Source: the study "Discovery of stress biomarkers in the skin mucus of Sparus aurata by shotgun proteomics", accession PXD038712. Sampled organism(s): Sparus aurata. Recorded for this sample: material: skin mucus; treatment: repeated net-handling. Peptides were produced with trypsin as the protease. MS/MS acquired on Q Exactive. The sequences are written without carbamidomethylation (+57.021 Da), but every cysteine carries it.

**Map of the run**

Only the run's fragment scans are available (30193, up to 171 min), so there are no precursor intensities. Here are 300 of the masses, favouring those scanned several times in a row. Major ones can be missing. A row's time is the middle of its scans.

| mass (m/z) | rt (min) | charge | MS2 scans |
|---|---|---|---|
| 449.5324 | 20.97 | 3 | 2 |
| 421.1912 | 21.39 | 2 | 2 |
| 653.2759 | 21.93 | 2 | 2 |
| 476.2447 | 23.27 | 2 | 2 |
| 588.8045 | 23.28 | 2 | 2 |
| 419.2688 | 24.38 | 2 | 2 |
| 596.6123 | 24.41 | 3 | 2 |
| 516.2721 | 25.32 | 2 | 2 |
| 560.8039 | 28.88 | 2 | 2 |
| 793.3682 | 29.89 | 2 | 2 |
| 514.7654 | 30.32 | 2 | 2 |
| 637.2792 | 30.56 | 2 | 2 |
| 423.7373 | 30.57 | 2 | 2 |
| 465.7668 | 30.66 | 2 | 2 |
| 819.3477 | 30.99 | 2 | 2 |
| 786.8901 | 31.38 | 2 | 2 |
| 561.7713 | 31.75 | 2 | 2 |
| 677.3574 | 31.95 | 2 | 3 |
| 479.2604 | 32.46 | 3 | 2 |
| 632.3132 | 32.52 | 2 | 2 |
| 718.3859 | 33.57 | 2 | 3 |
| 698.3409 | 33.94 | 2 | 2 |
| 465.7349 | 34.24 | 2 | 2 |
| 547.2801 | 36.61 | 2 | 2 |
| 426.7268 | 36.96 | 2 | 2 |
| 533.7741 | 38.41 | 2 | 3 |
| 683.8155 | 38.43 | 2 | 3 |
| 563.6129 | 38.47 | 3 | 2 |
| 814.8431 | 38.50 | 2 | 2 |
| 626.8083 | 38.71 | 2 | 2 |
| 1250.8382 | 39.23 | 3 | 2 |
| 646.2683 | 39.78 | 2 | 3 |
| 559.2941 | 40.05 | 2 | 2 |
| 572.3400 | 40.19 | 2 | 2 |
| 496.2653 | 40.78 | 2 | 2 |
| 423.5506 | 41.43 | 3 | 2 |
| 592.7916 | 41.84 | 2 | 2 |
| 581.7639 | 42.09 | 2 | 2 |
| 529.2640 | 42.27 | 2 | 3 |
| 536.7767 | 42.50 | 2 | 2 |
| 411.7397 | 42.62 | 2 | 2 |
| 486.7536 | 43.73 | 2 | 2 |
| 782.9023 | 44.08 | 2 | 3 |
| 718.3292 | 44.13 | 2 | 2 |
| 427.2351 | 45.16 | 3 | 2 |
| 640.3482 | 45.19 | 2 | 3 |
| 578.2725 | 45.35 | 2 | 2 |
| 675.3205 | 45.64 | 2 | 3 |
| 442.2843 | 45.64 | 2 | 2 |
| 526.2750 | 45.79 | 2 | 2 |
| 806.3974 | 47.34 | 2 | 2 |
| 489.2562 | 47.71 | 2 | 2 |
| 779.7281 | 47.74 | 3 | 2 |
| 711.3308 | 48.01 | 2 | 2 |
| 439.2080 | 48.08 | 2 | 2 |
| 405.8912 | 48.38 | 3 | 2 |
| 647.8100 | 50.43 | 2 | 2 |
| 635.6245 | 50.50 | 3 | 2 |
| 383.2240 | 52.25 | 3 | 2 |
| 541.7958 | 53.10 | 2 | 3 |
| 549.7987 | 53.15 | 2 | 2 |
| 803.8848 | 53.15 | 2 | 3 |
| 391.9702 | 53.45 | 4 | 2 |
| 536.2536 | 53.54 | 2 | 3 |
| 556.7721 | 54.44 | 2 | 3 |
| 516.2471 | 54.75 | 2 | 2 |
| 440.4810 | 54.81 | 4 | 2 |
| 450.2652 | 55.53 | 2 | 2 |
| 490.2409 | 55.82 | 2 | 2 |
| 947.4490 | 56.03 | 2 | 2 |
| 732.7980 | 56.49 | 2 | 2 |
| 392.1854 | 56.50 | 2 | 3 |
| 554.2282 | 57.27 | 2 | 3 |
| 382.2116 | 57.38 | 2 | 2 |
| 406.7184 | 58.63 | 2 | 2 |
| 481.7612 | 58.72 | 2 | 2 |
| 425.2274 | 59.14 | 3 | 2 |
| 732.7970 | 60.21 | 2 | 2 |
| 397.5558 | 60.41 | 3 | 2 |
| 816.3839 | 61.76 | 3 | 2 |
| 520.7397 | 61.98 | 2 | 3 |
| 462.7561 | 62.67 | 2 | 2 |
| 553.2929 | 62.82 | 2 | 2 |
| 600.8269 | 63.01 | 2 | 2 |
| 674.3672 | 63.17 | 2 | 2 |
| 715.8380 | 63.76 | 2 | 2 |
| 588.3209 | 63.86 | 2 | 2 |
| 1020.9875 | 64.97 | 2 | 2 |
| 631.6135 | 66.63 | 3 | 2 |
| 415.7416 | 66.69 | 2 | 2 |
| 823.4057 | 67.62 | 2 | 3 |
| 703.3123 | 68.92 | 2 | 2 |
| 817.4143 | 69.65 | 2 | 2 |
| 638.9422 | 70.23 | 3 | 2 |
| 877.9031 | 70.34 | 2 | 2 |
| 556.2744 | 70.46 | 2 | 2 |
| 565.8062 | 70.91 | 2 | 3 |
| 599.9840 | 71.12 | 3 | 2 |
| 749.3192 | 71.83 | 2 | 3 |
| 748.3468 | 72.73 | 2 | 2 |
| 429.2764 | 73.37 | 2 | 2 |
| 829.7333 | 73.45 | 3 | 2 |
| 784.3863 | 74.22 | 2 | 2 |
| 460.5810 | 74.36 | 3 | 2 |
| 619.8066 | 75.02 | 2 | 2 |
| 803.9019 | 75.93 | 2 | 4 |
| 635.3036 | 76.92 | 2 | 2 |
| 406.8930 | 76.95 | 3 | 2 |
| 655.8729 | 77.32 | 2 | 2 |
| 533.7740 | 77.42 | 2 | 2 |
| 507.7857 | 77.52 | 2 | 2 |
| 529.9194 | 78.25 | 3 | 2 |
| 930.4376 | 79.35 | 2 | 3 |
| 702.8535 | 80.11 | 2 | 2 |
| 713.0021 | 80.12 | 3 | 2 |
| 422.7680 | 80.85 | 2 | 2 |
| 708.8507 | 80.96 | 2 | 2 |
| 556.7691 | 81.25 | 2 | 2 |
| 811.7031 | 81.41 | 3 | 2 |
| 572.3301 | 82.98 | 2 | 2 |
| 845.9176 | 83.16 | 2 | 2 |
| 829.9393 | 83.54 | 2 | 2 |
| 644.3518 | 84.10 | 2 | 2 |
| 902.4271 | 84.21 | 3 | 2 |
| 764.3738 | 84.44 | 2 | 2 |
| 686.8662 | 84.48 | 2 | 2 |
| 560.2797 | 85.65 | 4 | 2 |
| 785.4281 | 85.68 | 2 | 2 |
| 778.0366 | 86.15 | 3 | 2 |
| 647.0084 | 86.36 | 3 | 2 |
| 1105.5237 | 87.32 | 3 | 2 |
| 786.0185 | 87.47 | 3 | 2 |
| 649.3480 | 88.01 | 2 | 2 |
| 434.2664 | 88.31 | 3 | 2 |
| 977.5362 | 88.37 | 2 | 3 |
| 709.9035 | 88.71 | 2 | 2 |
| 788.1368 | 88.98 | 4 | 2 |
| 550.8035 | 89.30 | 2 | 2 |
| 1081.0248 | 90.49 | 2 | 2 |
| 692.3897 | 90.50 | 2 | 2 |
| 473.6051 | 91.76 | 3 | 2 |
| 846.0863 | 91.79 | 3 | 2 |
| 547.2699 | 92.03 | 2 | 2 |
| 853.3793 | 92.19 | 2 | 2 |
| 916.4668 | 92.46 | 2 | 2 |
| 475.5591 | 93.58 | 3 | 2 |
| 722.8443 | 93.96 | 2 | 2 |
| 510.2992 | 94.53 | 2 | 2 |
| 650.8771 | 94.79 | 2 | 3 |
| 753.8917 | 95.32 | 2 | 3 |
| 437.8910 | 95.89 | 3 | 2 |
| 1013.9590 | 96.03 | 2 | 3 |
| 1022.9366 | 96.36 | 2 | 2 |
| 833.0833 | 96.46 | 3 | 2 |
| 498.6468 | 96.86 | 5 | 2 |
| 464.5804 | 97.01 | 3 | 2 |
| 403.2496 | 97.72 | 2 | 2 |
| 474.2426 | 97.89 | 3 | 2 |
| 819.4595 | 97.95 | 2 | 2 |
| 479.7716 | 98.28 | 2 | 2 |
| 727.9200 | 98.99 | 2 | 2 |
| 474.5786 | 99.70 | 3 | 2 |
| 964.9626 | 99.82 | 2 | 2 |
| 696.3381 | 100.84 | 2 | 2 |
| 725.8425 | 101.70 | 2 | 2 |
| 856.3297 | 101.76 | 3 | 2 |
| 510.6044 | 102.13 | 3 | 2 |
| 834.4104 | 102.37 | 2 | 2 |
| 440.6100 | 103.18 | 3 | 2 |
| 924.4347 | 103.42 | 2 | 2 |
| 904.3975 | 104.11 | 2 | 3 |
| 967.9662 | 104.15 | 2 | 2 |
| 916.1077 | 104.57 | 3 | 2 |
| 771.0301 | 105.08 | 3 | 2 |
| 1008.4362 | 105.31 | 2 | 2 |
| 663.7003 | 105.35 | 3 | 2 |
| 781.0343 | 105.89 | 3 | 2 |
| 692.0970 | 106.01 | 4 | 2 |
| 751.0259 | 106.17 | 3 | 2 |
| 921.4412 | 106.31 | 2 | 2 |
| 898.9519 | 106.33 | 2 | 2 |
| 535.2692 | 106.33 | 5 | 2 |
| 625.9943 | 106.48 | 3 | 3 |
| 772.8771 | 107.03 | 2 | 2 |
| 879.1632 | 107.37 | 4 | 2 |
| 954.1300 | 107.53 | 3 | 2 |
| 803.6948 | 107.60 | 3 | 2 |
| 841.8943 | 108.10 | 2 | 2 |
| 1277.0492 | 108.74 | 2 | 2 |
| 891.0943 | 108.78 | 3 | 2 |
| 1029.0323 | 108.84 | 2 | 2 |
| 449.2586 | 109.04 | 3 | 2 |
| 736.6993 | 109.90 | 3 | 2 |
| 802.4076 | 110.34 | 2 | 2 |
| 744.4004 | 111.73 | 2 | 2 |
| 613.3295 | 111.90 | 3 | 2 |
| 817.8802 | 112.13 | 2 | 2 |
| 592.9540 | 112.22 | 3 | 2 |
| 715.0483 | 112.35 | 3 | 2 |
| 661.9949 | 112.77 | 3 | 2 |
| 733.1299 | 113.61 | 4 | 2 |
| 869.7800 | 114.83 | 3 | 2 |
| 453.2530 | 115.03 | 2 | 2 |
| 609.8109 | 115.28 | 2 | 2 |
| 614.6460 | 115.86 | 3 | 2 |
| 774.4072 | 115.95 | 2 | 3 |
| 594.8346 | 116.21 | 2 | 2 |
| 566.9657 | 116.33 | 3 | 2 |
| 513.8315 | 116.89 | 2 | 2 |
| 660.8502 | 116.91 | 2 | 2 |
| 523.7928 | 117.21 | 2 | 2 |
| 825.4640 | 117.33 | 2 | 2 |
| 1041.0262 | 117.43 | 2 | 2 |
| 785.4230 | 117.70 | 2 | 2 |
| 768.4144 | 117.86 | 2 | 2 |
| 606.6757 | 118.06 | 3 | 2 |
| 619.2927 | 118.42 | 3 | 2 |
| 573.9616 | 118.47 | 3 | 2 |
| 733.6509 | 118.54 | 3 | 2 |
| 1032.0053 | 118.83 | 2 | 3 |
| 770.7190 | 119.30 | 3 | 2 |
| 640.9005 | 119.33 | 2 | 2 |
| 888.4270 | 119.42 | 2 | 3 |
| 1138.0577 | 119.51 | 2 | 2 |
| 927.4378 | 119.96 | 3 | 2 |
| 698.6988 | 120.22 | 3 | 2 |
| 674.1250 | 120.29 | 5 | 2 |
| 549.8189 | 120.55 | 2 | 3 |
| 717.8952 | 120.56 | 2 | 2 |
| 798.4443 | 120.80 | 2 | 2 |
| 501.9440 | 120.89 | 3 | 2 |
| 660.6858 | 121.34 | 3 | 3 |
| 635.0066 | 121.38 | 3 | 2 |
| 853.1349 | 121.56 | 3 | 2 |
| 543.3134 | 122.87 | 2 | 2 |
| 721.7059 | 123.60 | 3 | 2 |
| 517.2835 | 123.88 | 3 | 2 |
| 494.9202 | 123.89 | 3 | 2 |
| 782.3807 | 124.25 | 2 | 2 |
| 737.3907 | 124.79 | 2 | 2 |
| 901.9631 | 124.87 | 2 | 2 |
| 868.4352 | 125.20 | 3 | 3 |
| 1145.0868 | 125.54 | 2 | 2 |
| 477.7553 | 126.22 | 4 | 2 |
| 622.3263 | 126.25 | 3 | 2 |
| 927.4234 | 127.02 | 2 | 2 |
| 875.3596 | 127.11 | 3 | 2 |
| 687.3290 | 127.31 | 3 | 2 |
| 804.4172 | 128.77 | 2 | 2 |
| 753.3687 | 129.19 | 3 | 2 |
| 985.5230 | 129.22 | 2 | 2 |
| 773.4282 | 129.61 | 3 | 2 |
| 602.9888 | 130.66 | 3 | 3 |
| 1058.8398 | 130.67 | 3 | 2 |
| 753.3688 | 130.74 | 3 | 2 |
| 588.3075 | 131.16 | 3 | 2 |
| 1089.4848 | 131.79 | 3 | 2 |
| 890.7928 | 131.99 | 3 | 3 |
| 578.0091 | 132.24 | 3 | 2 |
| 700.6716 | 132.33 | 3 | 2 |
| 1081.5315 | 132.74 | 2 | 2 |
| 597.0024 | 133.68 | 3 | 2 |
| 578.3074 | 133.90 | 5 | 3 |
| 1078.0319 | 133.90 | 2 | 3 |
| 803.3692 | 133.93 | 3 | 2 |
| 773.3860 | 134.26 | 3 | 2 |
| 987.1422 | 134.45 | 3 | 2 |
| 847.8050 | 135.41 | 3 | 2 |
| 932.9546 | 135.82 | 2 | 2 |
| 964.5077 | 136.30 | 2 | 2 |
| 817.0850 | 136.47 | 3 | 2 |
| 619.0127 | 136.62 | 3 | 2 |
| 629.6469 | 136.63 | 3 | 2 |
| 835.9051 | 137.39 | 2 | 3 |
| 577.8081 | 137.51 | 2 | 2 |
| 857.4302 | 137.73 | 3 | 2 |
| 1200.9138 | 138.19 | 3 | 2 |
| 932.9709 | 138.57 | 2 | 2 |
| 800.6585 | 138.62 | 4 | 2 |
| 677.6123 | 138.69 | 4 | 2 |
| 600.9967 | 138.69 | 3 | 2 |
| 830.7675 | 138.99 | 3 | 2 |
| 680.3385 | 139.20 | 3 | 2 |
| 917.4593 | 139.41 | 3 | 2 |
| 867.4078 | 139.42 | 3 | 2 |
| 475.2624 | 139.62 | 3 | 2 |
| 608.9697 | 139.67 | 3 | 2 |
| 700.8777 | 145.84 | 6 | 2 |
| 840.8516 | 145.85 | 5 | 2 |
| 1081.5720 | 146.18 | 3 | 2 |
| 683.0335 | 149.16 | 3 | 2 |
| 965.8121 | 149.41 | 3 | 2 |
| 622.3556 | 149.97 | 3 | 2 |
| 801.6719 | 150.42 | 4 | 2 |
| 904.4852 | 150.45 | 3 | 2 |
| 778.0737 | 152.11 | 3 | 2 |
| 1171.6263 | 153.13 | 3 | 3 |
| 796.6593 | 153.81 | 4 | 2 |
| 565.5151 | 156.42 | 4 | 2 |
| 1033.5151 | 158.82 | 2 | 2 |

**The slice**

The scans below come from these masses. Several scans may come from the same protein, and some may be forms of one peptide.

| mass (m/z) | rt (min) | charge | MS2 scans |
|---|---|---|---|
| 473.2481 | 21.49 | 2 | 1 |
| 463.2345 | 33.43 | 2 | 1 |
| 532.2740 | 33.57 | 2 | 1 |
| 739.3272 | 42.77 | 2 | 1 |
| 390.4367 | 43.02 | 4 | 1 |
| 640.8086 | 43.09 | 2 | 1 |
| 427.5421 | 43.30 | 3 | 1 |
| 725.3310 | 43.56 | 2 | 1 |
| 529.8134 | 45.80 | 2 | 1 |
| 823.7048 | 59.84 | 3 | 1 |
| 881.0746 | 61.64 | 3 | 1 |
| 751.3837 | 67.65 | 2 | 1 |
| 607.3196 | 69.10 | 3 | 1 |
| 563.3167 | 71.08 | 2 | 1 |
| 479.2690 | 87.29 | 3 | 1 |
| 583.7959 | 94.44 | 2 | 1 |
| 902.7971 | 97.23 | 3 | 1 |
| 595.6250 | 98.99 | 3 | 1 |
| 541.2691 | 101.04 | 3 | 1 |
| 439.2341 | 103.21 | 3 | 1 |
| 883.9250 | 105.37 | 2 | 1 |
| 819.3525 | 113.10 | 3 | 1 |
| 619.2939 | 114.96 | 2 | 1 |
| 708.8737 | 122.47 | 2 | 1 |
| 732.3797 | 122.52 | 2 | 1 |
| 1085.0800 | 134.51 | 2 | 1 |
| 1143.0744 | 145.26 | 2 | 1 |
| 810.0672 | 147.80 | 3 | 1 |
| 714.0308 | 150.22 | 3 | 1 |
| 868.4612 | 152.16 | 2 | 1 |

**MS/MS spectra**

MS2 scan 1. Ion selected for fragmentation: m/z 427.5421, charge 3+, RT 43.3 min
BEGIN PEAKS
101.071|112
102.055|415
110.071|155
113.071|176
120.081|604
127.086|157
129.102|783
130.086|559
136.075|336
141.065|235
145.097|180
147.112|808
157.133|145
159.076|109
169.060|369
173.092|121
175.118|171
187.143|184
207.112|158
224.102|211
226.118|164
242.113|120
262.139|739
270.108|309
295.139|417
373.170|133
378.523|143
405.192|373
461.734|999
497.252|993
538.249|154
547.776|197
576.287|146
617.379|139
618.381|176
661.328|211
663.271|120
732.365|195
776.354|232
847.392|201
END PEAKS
Annotated peaks: 102.055 [a1] | 120.081 [immonium F] | 129.102 [y1-H2O] | 130.086 [y1-NH3] | 145.097 [internal TA-CO] | 147.112 [y1] | 159.076 [a2] | 169.060 [b2-H2O] | 173.092 [internal TA] | 262.139 [y2] | 270.108 [b3-H2O] | 373.170 [y3-H2O] | 405.192 [y6^2+] | 461.734 [y7^2+] | 497.252 [y8^2+] | 538.249 [y4] | 547.776 [y9^2+] | 576.287 [y10^2+]
Shortlist:
  EGTALRDFEDK (0.99)
Protein: Arachidonate lipoxygenase 3 (A0A671X3Q8)

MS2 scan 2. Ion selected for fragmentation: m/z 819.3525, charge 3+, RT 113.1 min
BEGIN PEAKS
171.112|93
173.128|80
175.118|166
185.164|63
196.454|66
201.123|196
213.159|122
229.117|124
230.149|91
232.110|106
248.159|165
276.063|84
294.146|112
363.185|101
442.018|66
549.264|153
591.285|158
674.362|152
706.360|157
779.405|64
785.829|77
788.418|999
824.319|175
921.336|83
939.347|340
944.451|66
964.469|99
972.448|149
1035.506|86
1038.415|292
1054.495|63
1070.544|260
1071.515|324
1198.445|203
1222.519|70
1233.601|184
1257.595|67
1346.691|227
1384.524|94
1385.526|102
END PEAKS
Annotated peaks: 171.112 [b2] | 230.149 [y2-H2O] | 248.159 [y2] | 363.185 [y3] | 549.264 [b5] | 824.319 [y6] | 921.336 [y7-H2O] | 939.347 [y7] | 944.451 [a10] | 972.448 [b10] | 1038.415 [y8] | 1054.495 [b11-NH3] | 1071.515 [b11] | 1198.445 [y9] | 1257.595 [b12] | 1384.524 [y10] | 1385.526 [y10 M+1]
Shortlist:
  LGTYNGHTGAVWCVDCDWDTK isolated at M+1 (0.99)
Protein: Eukaryotic translation initiation factor 3 subunit I (EIF3I, A0A671THB7)

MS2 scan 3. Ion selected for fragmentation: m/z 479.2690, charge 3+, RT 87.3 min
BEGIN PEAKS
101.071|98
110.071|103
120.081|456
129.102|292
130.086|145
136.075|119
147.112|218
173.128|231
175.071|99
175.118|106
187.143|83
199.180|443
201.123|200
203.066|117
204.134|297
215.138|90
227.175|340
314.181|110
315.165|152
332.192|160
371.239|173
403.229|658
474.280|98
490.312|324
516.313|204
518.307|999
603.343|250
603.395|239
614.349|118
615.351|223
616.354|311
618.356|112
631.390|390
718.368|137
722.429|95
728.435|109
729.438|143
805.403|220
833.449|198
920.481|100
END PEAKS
Annotated peaks: 101.071 [immonium Q] | 120.081 [immonium F] | 129.102 [y1-H2O] | 130.086 [y1-NH3] | 147.112 [y1] | 173.128 [internal LS-CO] | 175.071 [internal SD-CO] | 187.143 [internal LT-CO] | 201.123 [internal LS] | 203.066 [internal SD] | 204.134 [y2] | 215.138 [internal LT] | 314.181 [y3-H2O] | 315.165 [y3-NH3] | 332.192 [y3] | 371.239 [b3] | 403.229 [y4] | 490.312 [a4] | 516.313 [y5] | 518.307 [b4] | 603.343 [y6] | 603.395 [a5] | 631.390 [b5] | 718.368 [y7] | 805.403 [y8] | 833.449 [b7] | 920.481 [b8]
Shortlist:
  RLTFLSDSIAQGK (0.99)
Protein: Glutamine--tRNA ligase (QARS1, A0A671WX03)

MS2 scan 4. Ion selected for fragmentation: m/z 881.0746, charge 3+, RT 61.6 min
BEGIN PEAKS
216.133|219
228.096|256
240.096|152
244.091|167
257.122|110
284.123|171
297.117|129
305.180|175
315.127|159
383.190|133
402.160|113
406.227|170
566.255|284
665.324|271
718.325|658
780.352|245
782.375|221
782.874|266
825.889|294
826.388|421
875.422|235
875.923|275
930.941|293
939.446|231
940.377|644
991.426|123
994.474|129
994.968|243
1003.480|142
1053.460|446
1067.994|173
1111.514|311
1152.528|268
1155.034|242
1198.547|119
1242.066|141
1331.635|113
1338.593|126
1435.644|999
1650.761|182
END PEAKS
Annotated peaks: 216.133 [internal SK] | 228.096 [b3-H2O] | 257.122 [internal QQ] | 284.123 [internal PGE] | 305.180 [y3] | 315.127 [b4-H2O] | 383.190 [internal PGEV] | 402.160 [b5-H2O] | 406.227 [y4] | 566.255 [y5] | 665.324 [y6] | 718.325 [y13^2+] | 780.352 [y7] | 782.375 [y14^2+] | 782.874 [y14^2+ M+1] | 825.889 [y15^2+] | 826.388 [y15^2+ M+1] | 875.422 [y16^2+] | 875.923 [y16^2+ M+1] | 930.941 [y17-NH3^2+] | 939.446 [y17^2+] | 940.377 [y8] | 991.426 [b10] | 994.474 [y18-H2O^2+] | 994.968 [y18-NH3^2+] | 1003.480 [y18^2+] | 1053.460 [y9] | 1067.994 [y19^2+] | 1111.514 [y20^2+] | 1152.528 [y10] | 1155.034 [y21^2+] | 1198.547 [y22^2+] | 1242.066 [y23^2+] | 1338.593 [y12] | 1435.644 [y13] | 1650.761 [y15]
Shortlist:
  ASSSSSEQQVSKPGEVLCDVCTGTK (0.75)

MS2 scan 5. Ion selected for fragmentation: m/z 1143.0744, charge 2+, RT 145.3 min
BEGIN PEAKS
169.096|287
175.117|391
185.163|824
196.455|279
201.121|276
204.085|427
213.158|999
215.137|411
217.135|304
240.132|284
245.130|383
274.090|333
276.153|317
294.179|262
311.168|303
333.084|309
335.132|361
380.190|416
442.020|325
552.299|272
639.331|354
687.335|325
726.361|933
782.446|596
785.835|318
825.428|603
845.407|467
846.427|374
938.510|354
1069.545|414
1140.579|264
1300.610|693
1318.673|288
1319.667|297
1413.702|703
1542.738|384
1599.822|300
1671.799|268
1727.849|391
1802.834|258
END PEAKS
Annotated peaks: 185.163 [a2] | 213.158 [b2] | 217.135 [internal ML-CO] | 245.130 [internal ML] | 276.153 [y2] | 552.299 [y4] | 639.331 [y5] | 726.361 [y6] | 825.428 [y7] | 938.510 [y8] | 1069.545 [y9] | 1140.579 [y10] | 1300.610 [y11] | 1413.702 [y12] | 1542.738 [y13]
Shortlist:
  VIVDSTQELCAMLVSSYIEK (0.99)
Protein: Tripartite motif containing 16 (trim16, A0A671XPR1)

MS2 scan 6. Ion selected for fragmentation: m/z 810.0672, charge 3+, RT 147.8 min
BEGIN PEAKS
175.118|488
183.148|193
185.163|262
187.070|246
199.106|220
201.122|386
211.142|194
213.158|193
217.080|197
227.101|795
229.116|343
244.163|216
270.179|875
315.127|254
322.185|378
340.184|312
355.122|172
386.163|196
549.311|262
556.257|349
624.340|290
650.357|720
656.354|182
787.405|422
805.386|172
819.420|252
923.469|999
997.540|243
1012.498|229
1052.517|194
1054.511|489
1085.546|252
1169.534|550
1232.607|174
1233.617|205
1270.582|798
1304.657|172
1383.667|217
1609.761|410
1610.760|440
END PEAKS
Annotated peaks: 175.118 [y1] | 185.163 [internal VL-CO] | 199.106 [internal PE-CO] | 201.122 [internal VE-CO] | 213.158 [internal VL] | 217.080 [internal ES] | 227.101 [internal PE] | 229.116 [internal VE] | 270.179 [b3] | 322.185 [y2] | 340.184 [internal PEI] | 549.311 [y4] | 556.257 [internal PEITD] | 650.357 [y5] | 656.354 [b7] | 805.386 [y13^2+] | 819.420 [b8] | 923.469 [y7] | 1054.511 [y8] | 1169.534 [y9] | 1270.582 [y10] | 1383.667 [y11] | 1609.761 [y13] | 1610.760 [y13 M+1]
Shortlist:
  GVLVESAYPEITDMICTNIFR (0.99)
Protein: Serine/threonine protein phosphatase 2A regulatory subunit (PPP2R5A, A0A671VE42)

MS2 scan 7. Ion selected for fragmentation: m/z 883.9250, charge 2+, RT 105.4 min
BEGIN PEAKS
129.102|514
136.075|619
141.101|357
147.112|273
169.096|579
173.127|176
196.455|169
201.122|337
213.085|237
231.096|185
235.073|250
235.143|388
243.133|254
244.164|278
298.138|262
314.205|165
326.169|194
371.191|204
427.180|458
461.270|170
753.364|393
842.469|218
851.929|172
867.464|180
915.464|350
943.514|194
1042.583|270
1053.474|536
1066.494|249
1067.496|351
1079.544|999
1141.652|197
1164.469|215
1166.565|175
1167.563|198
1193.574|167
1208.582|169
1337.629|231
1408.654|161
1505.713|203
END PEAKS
Annotated peaks: 129.102 [y1-H2O] | 147.112 [y1] | 213.085 [b2-H2O] | 231.096 [b2] | 326.169 [b3-H2O] | 461.270 [y4] | 1053.474 [y9] | 1166.565 [y10] | 1167.563 [y10 M+1]
Shortlist:
  ETLEQLSEFNDSLNK (0.90)
Protein: Leucine zipper and CTNNBIP1 domain containing (LZIC, A0A671UQC6)

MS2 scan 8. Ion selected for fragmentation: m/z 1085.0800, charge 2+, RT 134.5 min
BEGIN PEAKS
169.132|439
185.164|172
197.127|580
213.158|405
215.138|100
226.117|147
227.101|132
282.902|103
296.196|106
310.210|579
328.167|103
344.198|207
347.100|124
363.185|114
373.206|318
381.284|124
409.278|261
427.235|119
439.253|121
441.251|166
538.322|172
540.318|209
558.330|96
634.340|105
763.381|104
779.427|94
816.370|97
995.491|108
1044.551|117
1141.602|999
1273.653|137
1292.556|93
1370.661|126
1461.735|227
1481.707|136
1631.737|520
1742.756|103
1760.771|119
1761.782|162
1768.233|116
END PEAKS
Annotated peaks: 185.164 [a2] | 213.158 [b2] | 344.198 [b3] | 363.185 [y3] | 373.206 [internal TGIT] | 540.318 [b5-H2O] | 558.330 [b5] | 634.340 [y6] | 763.381 [y7] | 1044.551 [y10] | 1141.602 [y11] | 1370.661 [y13] | 1481.707 [y14-NH3]
Shortlist:
  VLMLTLQNDPPALETGITDK (0.90)
Protein: Serine/threonine-protein kinase OSR1 (LOC115570174, A0A671XS61)

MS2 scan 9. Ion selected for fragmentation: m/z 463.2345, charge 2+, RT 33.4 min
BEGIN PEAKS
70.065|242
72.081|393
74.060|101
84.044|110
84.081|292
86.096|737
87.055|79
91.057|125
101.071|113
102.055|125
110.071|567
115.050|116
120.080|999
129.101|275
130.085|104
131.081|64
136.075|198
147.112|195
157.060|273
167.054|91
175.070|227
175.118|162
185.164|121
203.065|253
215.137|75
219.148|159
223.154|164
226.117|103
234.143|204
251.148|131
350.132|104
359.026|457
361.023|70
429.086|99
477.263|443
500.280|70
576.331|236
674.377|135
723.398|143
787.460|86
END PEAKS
Annotated peaks: 72.081 [immonium V] | 84.081 [immonium K-NH3] | 120.080 [immonium F] | 129.101 [y1-H2O] | 130.085 [y1-NH3] | 147.112 [y1] | 175.070 [a2] | 203.065 [b2] | 234.143 [y2] | 350.132 [b3] | 477.263 [y5] | 576.331 [y6] | 723.398 [y7]
Shortlist:
  SDFVGSVSK (0.99)
Protein: Caspase-1 (casp1, A8E0J8)

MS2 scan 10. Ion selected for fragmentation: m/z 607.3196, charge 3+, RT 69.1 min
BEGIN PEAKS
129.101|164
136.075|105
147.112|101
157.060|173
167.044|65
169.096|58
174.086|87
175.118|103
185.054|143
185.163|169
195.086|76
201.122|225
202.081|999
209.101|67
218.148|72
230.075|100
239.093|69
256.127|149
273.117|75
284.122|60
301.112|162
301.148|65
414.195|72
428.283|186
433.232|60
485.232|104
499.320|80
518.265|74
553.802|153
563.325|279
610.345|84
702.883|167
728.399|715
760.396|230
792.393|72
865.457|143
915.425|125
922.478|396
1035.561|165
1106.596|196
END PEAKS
Annotated peaks: no assignments
Shortlist: no confident match

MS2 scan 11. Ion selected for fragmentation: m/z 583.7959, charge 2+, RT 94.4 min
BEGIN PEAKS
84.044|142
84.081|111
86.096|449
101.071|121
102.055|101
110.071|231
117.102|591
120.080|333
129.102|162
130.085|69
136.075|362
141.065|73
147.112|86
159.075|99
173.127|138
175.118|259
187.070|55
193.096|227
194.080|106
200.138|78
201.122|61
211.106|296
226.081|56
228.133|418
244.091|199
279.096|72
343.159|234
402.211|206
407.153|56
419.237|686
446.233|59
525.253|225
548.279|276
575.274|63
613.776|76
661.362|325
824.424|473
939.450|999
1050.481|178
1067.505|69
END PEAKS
Annotated peaks: 84.044 [immonium E-H2O] | 86.096 [immonium L/I] | 101.071 [immonium Q] | 102.055 [immonium E] | 120.080 [immonium F] | 136.075 [immonium Y] | 175.118 [y1] | 200.138 [a2] | 211.106 [b2-NH3] | 228.133 [b2] | 244.091 [internal QD] | 279.096 [internal DY] | 343.159 [b3] | 402.211 [y3-NH3] | 407.153 [internal QDY] | 419.237 [y3] | 525.253 [y8-H2O^2+] | 548.279 [y4] | 575.274 [parent-NH3^2+] | 661.362 [y5] | 824.424 [y6] | 939.450 [y7] | 1050.481 [y8-NH3] | 1067.505 [y8]
Shortlist:
  VQDYLEPFR (0.99)
Protein: Phosphotransferase (LOC115594786, A0A671VCB1)

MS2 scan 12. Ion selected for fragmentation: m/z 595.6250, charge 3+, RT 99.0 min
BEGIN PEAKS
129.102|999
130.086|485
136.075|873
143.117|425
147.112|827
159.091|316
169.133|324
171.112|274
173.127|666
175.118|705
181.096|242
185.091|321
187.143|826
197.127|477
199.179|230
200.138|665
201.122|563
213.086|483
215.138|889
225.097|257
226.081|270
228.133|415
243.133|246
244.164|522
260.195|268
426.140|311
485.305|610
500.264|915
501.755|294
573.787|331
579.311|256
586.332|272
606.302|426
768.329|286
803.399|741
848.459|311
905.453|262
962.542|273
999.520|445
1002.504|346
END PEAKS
Annotated peaks: 129.102 [y1-H2O] | 130.086 [y1-NH3] | 147.112 [y1] | 225.097 [b2-H2O] | 226.081 [b2-NH3] | 260.195 [y2] | 500.264 [y9^2+] | 579.311 [y5] | 606.302 [y11^2+] | 768.329 [b7-H2O] | 803.399 [y7] | 999.520 [y9]
Shortlist:
  QNMSIPDPVSHGDFLK (0.90)
Protein: Tripartite motif containing 16 (trim16, A0A671XPR1)

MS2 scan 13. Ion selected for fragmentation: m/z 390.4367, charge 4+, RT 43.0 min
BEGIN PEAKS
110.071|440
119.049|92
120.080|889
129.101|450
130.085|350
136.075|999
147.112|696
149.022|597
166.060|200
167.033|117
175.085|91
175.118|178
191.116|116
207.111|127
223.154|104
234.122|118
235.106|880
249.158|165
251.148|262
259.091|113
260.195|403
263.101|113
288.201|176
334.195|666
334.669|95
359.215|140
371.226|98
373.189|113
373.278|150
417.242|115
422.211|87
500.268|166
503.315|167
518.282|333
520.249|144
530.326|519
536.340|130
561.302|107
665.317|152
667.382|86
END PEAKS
Annotated peaks: 110.071 [immonium H] | 129.101 [y1-H2O] | 130.085 [y1-NH3] | 147.112 [y1] | 260.195 [y2] | 371.226 [y3-H2O] | 500.268 [y4-H2O] | 518.282 [y4]
Shortlist:
  DTPHDCKSVEEIK isolated at M+1 (0.90)

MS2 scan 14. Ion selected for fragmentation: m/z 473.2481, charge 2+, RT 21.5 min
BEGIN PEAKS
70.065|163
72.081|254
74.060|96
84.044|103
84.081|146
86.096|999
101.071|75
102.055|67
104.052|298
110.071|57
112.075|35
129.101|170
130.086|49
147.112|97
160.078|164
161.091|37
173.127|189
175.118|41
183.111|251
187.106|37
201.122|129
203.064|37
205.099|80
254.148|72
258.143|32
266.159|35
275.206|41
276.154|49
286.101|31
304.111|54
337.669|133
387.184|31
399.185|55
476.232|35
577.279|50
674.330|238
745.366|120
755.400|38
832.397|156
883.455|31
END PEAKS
Annotated peaks: 70.065 [immonium P] | 74.060 [immonium T] | 84.044 [immonium E-H2O] | 84.081 [immonium K-NH3] | 86.096 [immonium L/I] | 102.055 [immonium E] | 129.101 [y1-H2O] | 130.086 [y1-NH3] | 147.112 [y1] | 173.127 [a2] | 183.111 [b2-H2O] | 201.122 [b2] | 254.148 [b3-H2O] | 258.143 [y2-H2O] | 276.154 [y2] | 337.669 [y6^2+] | 387.184 [y3-H2O] | 399.185 [internal PTAE] | 476.232 [y4] | 577.279 [y5] | 674.330 [y6] | 745.366 [y7] | 832.397 [y8]
Shortlist:
  ISAPTAEEK (0.99)
Protein: Cytohesin 1a (CYTH1, A0A671YRR8)

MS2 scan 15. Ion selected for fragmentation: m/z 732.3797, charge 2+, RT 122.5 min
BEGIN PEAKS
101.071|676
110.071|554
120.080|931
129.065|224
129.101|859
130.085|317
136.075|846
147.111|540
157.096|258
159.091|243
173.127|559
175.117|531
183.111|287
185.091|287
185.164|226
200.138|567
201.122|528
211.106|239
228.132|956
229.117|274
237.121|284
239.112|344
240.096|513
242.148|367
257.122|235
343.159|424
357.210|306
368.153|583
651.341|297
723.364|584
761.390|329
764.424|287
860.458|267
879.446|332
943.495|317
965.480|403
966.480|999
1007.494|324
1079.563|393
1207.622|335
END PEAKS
Annotated peaks: 101.071 [a1] | 120.080 [immonium F] | 175.117 [y1] | 239.112 [b2-H2O] | 240.096 [b2-NH3] | 257.122 [b2] | 368.153 [b3-NH3] | 651.341 [y5] | 723.364 [parent-H2O^2+] | 764.424 [y6] | 879.446 [y7] | 966.480 [y8] | 1079.563 [y9] | 1207.622 [y10]
Shortlist:
  QQQLSDLSEFLR (0.99)
Protein: Rho GTPase activating protein 4 (ARHGAP4, A0A671UBH8)

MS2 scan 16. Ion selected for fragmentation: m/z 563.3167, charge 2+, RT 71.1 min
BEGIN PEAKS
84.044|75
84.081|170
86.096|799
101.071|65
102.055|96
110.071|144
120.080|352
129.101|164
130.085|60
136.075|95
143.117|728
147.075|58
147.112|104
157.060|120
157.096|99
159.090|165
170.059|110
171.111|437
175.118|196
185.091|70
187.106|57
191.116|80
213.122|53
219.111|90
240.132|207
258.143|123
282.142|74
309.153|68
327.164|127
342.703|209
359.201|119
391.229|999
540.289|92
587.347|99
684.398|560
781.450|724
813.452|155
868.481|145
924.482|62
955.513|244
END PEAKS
Annotated peaks: 84.044 [immonium E-H2O] | 86.096 [immonium L/I] | 102.055 [immonium E] | 143.117 [a2] | 157.096 [internal SP-CO] | 171.111 [b2] | 175.118 [y1] | 185.091 [internal SP] | 240.132 [b3-H2O] | 258.143 [b3] | 282.142 [internal SPP] | 327.164 [b4-H2O] | 342.703 [y6^2+] | 391.229 [y7^2+] | 587.347 [y5] | 684.398 [y6] | 781.450 [y7] | 868.481 [y8] | 955.513 [y9]
Shortlist:
  GLSSPPGLLER (0.99)
Protein: Protein farnesyltransferase/geranylgeranyltransferase type-1 subunit alpha (FNTA, A0A671YB80)

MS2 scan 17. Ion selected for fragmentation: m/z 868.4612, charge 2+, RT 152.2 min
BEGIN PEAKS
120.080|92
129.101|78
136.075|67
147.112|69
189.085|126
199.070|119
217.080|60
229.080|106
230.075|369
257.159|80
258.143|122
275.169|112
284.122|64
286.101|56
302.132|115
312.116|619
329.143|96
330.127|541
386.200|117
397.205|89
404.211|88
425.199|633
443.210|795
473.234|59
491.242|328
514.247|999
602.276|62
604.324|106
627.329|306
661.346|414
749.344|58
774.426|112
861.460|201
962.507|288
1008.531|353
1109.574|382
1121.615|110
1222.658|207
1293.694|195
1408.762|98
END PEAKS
Annotated peaks: 120.080 [immonium F] | 129.101 [y1-H2O] | 147.112 [y1] | 189.085 [internal TS] | 199.070 [internal DT-H2O] | 217.080 [internal DT] | 229.080 [b2] | 257.159 [y2-H2O] | 258.143 [y2-NH3] | 275.169 [y2] | 302.132 [a3] | 312.116 [b3-H2O] | 330.127 [b3] | 386.200 [y3-H2O] | 404.211 [y3] | 425.199 [b4-H2O] | 443.210 [b4] | 473.234 [y4-H2O] | 491.242 [y4] | 514.247 [b5] | 604.324 [y5] | 627.329 [b6] | 661.346 [y6] | 774.426 [y7] | 861.460 [y8] | 962.507 [y9] | 1109.574 [y10] | 1222.658 [y11] | 1293.694 [y12]
Shortlist:
  [Acetyl]-ADTLALFTSIGLSEQK (0.99)
Protein: Glutamine--tRNA ligase (QARS1, A0A671WX03)

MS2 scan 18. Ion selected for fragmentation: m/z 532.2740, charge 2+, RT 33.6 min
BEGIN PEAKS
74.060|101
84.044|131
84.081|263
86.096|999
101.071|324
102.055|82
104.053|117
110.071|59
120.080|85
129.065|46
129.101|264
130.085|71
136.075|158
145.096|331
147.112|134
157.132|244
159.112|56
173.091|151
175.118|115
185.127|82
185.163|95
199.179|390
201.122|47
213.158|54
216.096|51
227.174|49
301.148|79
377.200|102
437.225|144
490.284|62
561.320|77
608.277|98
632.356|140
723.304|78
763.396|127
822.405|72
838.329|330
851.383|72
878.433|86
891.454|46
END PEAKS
Annotated peaks: 74.060 [a1] | 84.044 [immonium E-H2O] | 84.081 [immonium K-NH3] | 86.096 [immonium L/I] | 101.071 [immonium Q] | 102.055 [immonium E] | 104.053 [immonium M] | 129.101 [y1-H2O] | 130.085 [y1-NH3] | 145.096 [a2] | 147.112 [y1] | 157.132 [internal AL-CO] | 173.091 [b2] | 185.127 [internal AL] | 301.148 [b3] | 377.200 [y3] | 437.225 [y8-H2O^2+] | 490.284 [y4] | 561.320 [y5] | 632.356 [y6] | 763.396 [y7] | 891.454 [y8]
Shortlist:
  TAQMAALTEK (0.99)
Protein: Stathmin (STMN1, A0A671W6H9)

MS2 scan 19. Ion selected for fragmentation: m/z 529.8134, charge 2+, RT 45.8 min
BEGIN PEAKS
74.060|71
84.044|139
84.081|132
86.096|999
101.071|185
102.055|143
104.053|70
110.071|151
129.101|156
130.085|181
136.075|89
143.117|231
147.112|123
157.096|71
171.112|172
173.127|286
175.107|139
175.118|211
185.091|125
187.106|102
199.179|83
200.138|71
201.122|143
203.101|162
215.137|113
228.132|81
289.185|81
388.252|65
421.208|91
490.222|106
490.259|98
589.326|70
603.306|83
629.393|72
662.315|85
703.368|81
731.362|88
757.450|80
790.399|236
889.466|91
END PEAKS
Annotated peaks: 74.060 [a1] | 84.044 [immonium Q-NH3] | 84.081 [immonium K-NH3] | 86.096 [immonium L/I] | 101.071 [immonium Q] | 129.101 [y1-H2O] | 130.085 [y1-NH3] | 147.112 [y1] | 175.107 [a2] | 185.091 [b2-H2O] | 200.138 [y2-H2O] | 201.122 [y2-NH3] | 203.101 [b2] | 289.185 [y3] | 388.252 [y4] | 629.393 [y6] | 757.450 [y7]
Shortlist:
  TTVQQIVAAK (0.99)
Protein: Tripartite motif containing 16 (trim16, A0A671XPR1)

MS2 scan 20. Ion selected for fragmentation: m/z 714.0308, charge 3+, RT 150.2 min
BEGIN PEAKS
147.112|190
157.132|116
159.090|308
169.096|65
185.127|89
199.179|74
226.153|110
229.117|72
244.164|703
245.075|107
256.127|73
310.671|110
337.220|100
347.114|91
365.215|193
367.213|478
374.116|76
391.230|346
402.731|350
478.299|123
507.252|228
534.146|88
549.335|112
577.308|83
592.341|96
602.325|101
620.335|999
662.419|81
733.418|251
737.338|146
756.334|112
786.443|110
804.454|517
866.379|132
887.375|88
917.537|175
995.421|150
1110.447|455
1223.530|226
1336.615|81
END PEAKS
Annotated peaks: no assignments
Shortlist: no peptide assigned

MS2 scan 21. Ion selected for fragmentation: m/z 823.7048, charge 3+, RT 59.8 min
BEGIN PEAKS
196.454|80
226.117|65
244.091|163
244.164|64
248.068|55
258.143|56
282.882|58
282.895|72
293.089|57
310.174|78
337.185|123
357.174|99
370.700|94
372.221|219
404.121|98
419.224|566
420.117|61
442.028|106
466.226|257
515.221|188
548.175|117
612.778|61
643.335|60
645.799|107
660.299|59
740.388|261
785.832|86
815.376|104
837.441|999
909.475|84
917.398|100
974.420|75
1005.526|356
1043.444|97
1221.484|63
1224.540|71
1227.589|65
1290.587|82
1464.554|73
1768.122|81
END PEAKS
Annotated peaks: 226.117 [internal QP] | 244.091 [internal DQ] | 248.068 [internal SC] | 258.143 [y2-NH3] | 337.185 [internal APPA] | 370.700 [y7^2+] | 372.221 [y3] | 404.121 [internal CDQ] | 419.224 [y8^2+] | 420.117 [internal GSCD] | 466.226 [internal PPAAE] | 643.335 [y6] | 660.299 [b6] | 740.388 [y7] | 837.441 [y8] | 917.398 [b8] | 974.420 [b9] | 1005.526 [y10] | 1043.444 [b10-H2O] | 1221.484 [b11] | 1464.554 [b13]
Shortlist:
  LGLSCEEQGSCDQPAPPAAEPQK (0.90)
Protein: Caspase-1 (casp1, A8E0J8)

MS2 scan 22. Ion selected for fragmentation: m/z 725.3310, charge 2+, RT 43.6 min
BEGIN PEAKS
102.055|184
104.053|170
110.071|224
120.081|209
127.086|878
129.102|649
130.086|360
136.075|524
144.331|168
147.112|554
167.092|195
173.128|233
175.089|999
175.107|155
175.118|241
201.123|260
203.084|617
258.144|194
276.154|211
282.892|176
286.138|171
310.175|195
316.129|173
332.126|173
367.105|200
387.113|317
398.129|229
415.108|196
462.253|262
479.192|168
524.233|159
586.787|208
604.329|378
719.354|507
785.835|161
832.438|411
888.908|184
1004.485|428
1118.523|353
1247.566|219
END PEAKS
Annotated peaks: 102.055 [immonium E] | 104.053 [immonium M] | 129.102 [y1-H2O] | 130.086 [y1-NH3] | 147.112 [y1] | 175.089 [a2] | 203.084 [b2] | 258.144 [y2-H2O] | 276.154 [y2] | 286.138 [internal GDI] | 332.126 [b3] | 462.253 [y4] | 604.329 [y6] | 719.354 [y7] | 832.438 [y8] | 1004.485 [y10] | 1118.523 [y11] | 1247.566 [y12]
Shortlist:
  AMENGDIDAASVEK (0.99)
Protein: Oxysterol-binding protein (LOC115585296, A0A671VC73)

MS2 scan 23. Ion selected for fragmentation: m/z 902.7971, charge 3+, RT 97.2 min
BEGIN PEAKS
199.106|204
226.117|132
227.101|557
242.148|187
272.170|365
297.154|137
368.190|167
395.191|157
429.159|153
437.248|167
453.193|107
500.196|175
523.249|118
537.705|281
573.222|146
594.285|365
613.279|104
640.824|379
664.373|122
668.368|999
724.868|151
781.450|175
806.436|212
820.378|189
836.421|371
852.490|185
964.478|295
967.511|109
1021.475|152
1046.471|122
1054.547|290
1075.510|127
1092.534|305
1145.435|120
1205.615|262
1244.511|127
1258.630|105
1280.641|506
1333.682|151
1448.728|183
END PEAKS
Annotated peaks: 199.106 [internal PE-CO] | 226.117 [internal PQ] | 227.101 [internal PE] | 272.170 [y2] | 297.154 [internal PQA] | 368.190 [internal PQAA] | 395.191 [internal APEP] | 429.159 [internal PESD] | 453.193 [internal PEPE] | 500.196 [internal PESDA] | 523.249 [internal PEPQA] | 594.285 [internal PEPQAA] | 613.279 [internal PESDAL] | 640.824 [y12^2+] | 668.368 [y6] | 724.868 [y14^2+] | 781.450 [y7] | 806.436 [b8] | 852.490 [y8] | 967.511 [y9] | 1054.547 [y10] | 1258.630 [b12] | 1280.641 [y12] | 1448.728 [y14]
Shortlist:
  IVPEPQAAPEPEPAPESDALPVAEPR (0.90)
Protein: Reticulon (rtn4a, A0A671YGD4)

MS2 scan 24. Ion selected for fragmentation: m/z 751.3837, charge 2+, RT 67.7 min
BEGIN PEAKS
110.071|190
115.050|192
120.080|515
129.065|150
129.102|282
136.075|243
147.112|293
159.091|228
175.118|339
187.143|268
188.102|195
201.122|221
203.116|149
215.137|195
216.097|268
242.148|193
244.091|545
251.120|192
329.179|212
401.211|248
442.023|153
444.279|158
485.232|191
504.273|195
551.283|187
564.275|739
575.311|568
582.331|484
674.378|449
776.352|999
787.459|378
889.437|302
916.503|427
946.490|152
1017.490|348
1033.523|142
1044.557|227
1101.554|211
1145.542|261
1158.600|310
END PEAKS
Annotated peaks: 175.118 [y1] | 188.102 [a2] | 216.097 [b2] | 329.179 [y6-NH3^2+] | 485.232 [internal NQEL] | 504.273 [y4] | 575.311 [y5] | 674.378 [y6] | 787.459 [y7] | 916.503 [y8] | 1044.557 [y9] | 1158.600 [y10]
Shortlist:
  NTQNQELVASLER (0.99)
Protein: Ataxin-10 (atxn10, A0A671VHE8)

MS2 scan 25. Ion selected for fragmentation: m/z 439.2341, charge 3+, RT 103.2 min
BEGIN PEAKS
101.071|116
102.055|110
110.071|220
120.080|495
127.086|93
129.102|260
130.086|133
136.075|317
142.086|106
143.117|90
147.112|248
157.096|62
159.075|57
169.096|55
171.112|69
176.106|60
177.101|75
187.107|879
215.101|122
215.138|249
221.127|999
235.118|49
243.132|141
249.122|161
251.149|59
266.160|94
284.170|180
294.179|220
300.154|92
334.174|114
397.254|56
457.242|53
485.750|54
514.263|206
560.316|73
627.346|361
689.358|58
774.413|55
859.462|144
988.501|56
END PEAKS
Annotated peaks: 102.055 [immonium E] | 110.071 [immonium H] | 129.102 [y1-H2O] | 130.086 [y1-NH3] | 136.075 [immonium Y] | 143.117 [internal GL-CO] | 147.112 [y1] | 171.112 [internal GL] | 187.107 [a2] | 215.101 [b2] | 215.138 [internal LE-CO] | 243.132 [internal LE] | 251.149 [internal LH] | 266.160 [y2-H2O] | 284.170 [y2] | 300.154 [internal LEG] | 397.254 [y3] | 485.750 [y8-H2O^2+] | 560.316 [y4] | 689.358 [y5] | 859.462 [y7] | 988.501 [y8]
Shortlist:
  DVLEGLEYLHK (0.99)
Protein: Serine/threonine-protein kinase OSR1 (LOC115570174, A0A671XS61)
Likely interfering peptide: TFLGYFK, 2+, precursor 438.24. Ions: 249.122 [b2] | 294.179 [y2] | 457.242 [y3] | 514.263 [y4] | 627.346 [y5] | 774.413 [y6]

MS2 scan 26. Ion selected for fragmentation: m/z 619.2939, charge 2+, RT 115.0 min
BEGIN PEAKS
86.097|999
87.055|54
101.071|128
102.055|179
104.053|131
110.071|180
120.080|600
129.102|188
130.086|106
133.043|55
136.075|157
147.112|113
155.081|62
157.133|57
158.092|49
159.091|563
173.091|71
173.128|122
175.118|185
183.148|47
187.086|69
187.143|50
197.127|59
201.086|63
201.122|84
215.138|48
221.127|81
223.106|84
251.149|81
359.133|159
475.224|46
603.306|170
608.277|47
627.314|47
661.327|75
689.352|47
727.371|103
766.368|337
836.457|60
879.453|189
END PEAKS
Annotated peaks: 86.097 [immonium L/I] | 102.055 [immonium E] | 136.075 [immonium Y] | 158.092 [y1-NH3] | 159.091 [immonium W] | 175.118 [y1] | 359.133 [b3] | 603.306 [y5] | 766.368 [y6] | 879.453 [y7]
Shortlist:
  DGWLYGELER (0.90)
Protein: BAR/IMD domain-containing adapter protein 2-like 1 (BAIAP2L1, A0A671W163)

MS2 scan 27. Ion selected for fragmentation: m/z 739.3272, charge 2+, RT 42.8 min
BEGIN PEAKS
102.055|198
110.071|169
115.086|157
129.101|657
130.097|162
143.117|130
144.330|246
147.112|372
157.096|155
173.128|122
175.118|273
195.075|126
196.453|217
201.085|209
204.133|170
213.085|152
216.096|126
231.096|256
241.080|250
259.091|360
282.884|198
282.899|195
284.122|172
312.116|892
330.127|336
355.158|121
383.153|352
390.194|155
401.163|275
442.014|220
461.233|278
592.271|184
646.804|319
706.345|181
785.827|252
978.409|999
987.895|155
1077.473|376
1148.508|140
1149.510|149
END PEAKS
Annotated peaks: 102.055 [a1] | 129.101 [y1-H2O] | 147.112 [y1] | 201.085 [internal EA] | 204.133 [y2] | 231.096 [a2] | 241.080 [b2-H2O] | 259.091 [b2] | 312.116 [b3-H2O] | 330.127 [b3] | 383.153 [b4-H2O] | 390.194 [y4] | 401.163 [b4] | 461.233 [y5] | 592.271 [y6] | 978.409 [y10] | 1077.473 [y11] | 1148.508 [y12] | 1149.510 [y12 M+1]
Shortlist:
  EEAAVN[Deamidated]GDVMAGEGK (0.95)
Protein: Glutamine--tRNA ligase (QARS1, A0A671WX03)

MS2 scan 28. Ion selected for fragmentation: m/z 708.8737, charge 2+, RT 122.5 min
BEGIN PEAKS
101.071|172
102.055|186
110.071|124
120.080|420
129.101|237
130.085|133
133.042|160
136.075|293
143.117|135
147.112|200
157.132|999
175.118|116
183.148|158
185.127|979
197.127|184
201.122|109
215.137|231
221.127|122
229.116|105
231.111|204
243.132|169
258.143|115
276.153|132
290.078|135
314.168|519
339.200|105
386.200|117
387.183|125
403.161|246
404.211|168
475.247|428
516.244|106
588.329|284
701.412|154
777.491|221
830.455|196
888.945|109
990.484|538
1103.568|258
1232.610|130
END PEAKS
Annotated peaks: 101.071 [immonium Q] | 102.055 [immonium E] | 129.101 [y1-H2O] | 130.085 [y1-NH3] | 133.042 [immonium C(cam)] | 147.112 [y1] | 157.132 [a2] | 185.127 [b2] | 215.137 [internal LE-CO] | 243.132 [internal LE] | 258.143 [y2-H2O] | 276.153 [y2] | 290.078 [internal CE] | 314.168 [b3] | 386.200 [y3-H2O] | 387.183 [y3-NH3] | 403.161 [internal EIC] | 404.211 [y3] | 475.247 [y4] | 516.244 [internal LEIC] | 588.329 [y5] | 701.412 [y6] | 830.455 [y7] | 990.484 [y8] | 1103.568 [y9] | 1232.610 [y10]
Shortlist:
  ALEICELLAQEK (0.99)
Protein: Protein farnesyltransferase/geranylgeranyltransferase type-1 subunit alpha (FNTA, A0A671YB80)

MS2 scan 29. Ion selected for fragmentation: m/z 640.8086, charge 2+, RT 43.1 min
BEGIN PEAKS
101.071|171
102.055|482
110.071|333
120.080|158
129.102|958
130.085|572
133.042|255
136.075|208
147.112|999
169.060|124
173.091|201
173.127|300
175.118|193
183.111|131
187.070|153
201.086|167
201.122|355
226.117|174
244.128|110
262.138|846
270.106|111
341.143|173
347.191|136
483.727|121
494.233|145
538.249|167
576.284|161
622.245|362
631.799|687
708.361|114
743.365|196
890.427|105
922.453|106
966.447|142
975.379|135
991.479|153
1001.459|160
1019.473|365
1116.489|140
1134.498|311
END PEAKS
Same neutral mass as scan 1, at another charge and at about the same time. Recurring here: scan 1's y1, y2, y4 and y10^2+.
Annotated peaks: 102.055 [a1] | 120.080 [immonium F] | 129.102 [y1-H2O] | 130.085 [y1-NH3] | 147.112 [y1] | 169.060 [b2-H2O] | 173.091 [internal TA] | 187.070 [b2] | 244.128 [y2-H2O] | 262.138 [y2] | 270.106 [b3-H2O] | 341.143 [b4-H2O] | 538.249 [y4] | 576.284 [y10^2+] | 631.799 [parent-H2O^2+] | 743.365 [b7] | 890.427 [b8] | 922.453 [y7] | 991.479 [a9] | 1001.459 [b9-H2O] | 1019.473 [b9] | 1116.489 [b10-H2O] | 1134.498 [b10]
Shortlist:
  EGTALRDFEDK (0.99)
Protein: Arachidonate lipoxygenase 3 (A0A671X3Q8)

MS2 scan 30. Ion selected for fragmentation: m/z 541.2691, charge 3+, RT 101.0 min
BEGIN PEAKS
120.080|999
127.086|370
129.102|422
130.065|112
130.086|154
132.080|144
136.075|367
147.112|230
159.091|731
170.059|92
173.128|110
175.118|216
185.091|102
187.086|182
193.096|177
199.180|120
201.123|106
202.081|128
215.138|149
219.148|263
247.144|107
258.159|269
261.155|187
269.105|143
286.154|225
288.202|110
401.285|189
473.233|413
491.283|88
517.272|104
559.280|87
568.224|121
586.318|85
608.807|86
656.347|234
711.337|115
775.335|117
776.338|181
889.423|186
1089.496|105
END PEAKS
Annotated peaks: 120.080 [immonium F] | 129.102 [y1-H2O] | 130.086 [y1-NH3] | 147.112 [y1] | 261.155 [y2] | 473.233 [y4] | 586.318 [y5] | 776.338 [b6] | 889.423 [b7]
Shortlist:
  KPNCFELFIPDNK (0.90)
Protein: Cytohesin 1a (CYTH1, A0A671YRR8)

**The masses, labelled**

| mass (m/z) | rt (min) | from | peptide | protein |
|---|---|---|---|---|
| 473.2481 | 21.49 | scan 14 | ISAPTAEEK | CYTH1 |
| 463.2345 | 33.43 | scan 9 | SDFVGSVSK | casp1 |
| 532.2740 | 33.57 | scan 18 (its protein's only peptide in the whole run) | TAQMAALTEK | STMN1 (rests on one peptide) |
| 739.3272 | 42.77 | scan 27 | EEAAVN[Deamidated]GDVMAGEGK | QARS1 |
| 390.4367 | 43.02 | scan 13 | DTPHDCKSVEEIK isolated at M+1 | - |
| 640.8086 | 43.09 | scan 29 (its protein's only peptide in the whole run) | EGTALRDFEDK | Arachidonate lipoxygenase 3 (A0A671X3Q8) (rests on one peptide) |
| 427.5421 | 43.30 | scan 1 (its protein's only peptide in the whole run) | EGTALRDFEDK | Arachidonate lipoxygenase 3 (A0A671X3Q8) (rests on one peptide) |
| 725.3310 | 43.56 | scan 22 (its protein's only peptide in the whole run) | AMENGDIDAASVEK | Oxysterol-binding protein (A0A671VC73) (rests on one peptide) |
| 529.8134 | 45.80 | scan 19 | TTVQQIVAAK | trim16 |
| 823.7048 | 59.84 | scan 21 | LGLSCEEQGSCDQPAPPAAEPQK | casp1 |
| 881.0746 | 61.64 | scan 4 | ASSSSSEQQVSKPGEVLCDVCTGTK (uncertain) | - |
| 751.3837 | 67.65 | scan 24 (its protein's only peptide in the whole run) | NTQNQELVASLER | atxn10 (rests on one peptide) |
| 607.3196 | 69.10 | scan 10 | no label | - |
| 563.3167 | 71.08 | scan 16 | GLSSPPGLLER | FNTA |
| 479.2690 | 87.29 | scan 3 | RLTFLSDSIAQGK | QARS1 |
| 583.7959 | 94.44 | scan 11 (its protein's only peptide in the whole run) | VQDYLEPFR | Phosphotransferase (A0A671VCB1) (rests on one peptide) |
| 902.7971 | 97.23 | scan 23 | IVPEPQAAPEPEPAPESDALPVAEPR | rtn4a |
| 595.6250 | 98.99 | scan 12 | QNMSIPDPVSHGDFLK | trim16 |
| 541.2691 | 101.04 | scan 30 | KPNCFELFIPDNK | CYTH1 |
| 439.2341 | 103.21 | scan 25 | DVLEGLEYLHK | Serine/threonine-protein kinase OSR1 (A0A671XS61) |
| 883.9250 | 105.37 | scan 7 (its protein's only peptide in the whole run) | ETLEQLSEFNDSLNK | LZIC (rests on one peptide) |
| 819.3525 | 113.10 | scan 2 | LGTYNGHTGAVWCVDCDWDTK isolated at M+1 | EIF3I |
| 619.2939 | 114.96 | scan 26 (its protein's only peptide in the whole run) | DGWLYGELER | BAIAP2L1 (rests on one peptide) |
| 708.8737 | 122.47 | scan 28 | ALEICELLAQEK | FNTA |
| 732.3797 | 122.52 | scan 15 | QQQLSDLSEFLR | ARHGAP4 |
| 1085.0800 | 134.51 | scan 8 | VLMLTLQNDPPALETGITDK | Serine/threonine-protein kinase OSR1 (A0A671XS61) |
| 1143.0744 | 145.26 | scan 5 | VIVDSTQELCAMLVSSYIEK | trim16 |
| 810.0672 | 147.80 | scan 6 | GVLVESAYPEITDMICTNIFR | PPP2R5A |
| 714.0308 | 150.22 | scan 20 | no label | - |
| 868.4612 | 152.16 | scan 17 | [Acetyl]-ADTLALFTSIGLSEQK | QARS1 |

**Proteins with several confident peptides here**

- Scans 3, 17 and 27: 3 peptides of Glutamine--tRNA ligase (QARS1, A0A671WX03). These scans cover residues 2-17, 67-79 and 203-217 of its 774 residues.
- Scans 5, 12 and 19: 3 peptides of Tripartite motif containing 16 (trim16, A0A671XPR1). These scans cover residues 375-394 and 408-433 of its 636 residues.
- Scans 8 and 25: 2 peptides of Serine/threonine-protein kinase OSR1 (LOC115570174, A0A671XS61). These scans cover residues 161-171 and 267-286 of its 592 residues.
- Scans 9 and 21: 2 peptides of Caspase-1 (casp1, A8E0J8). These scans cover residues 11-19 and 87-109 of its 403 residues.
- Scans 14 and 30: 2 peptides of Cytohesin 1a (CYTH1, A0A671YRR8). These scans cover residues 320-332 and 357-365 of its 466 residues.
- Scans 16 and 28: 2 peptides of Protein farnesyltransferase/geranylgeranyltransferase type-1 subunit alpha (FNTA, A0A671YB80). These scans cover residues 264-274 and 320-331 of its 373 residues.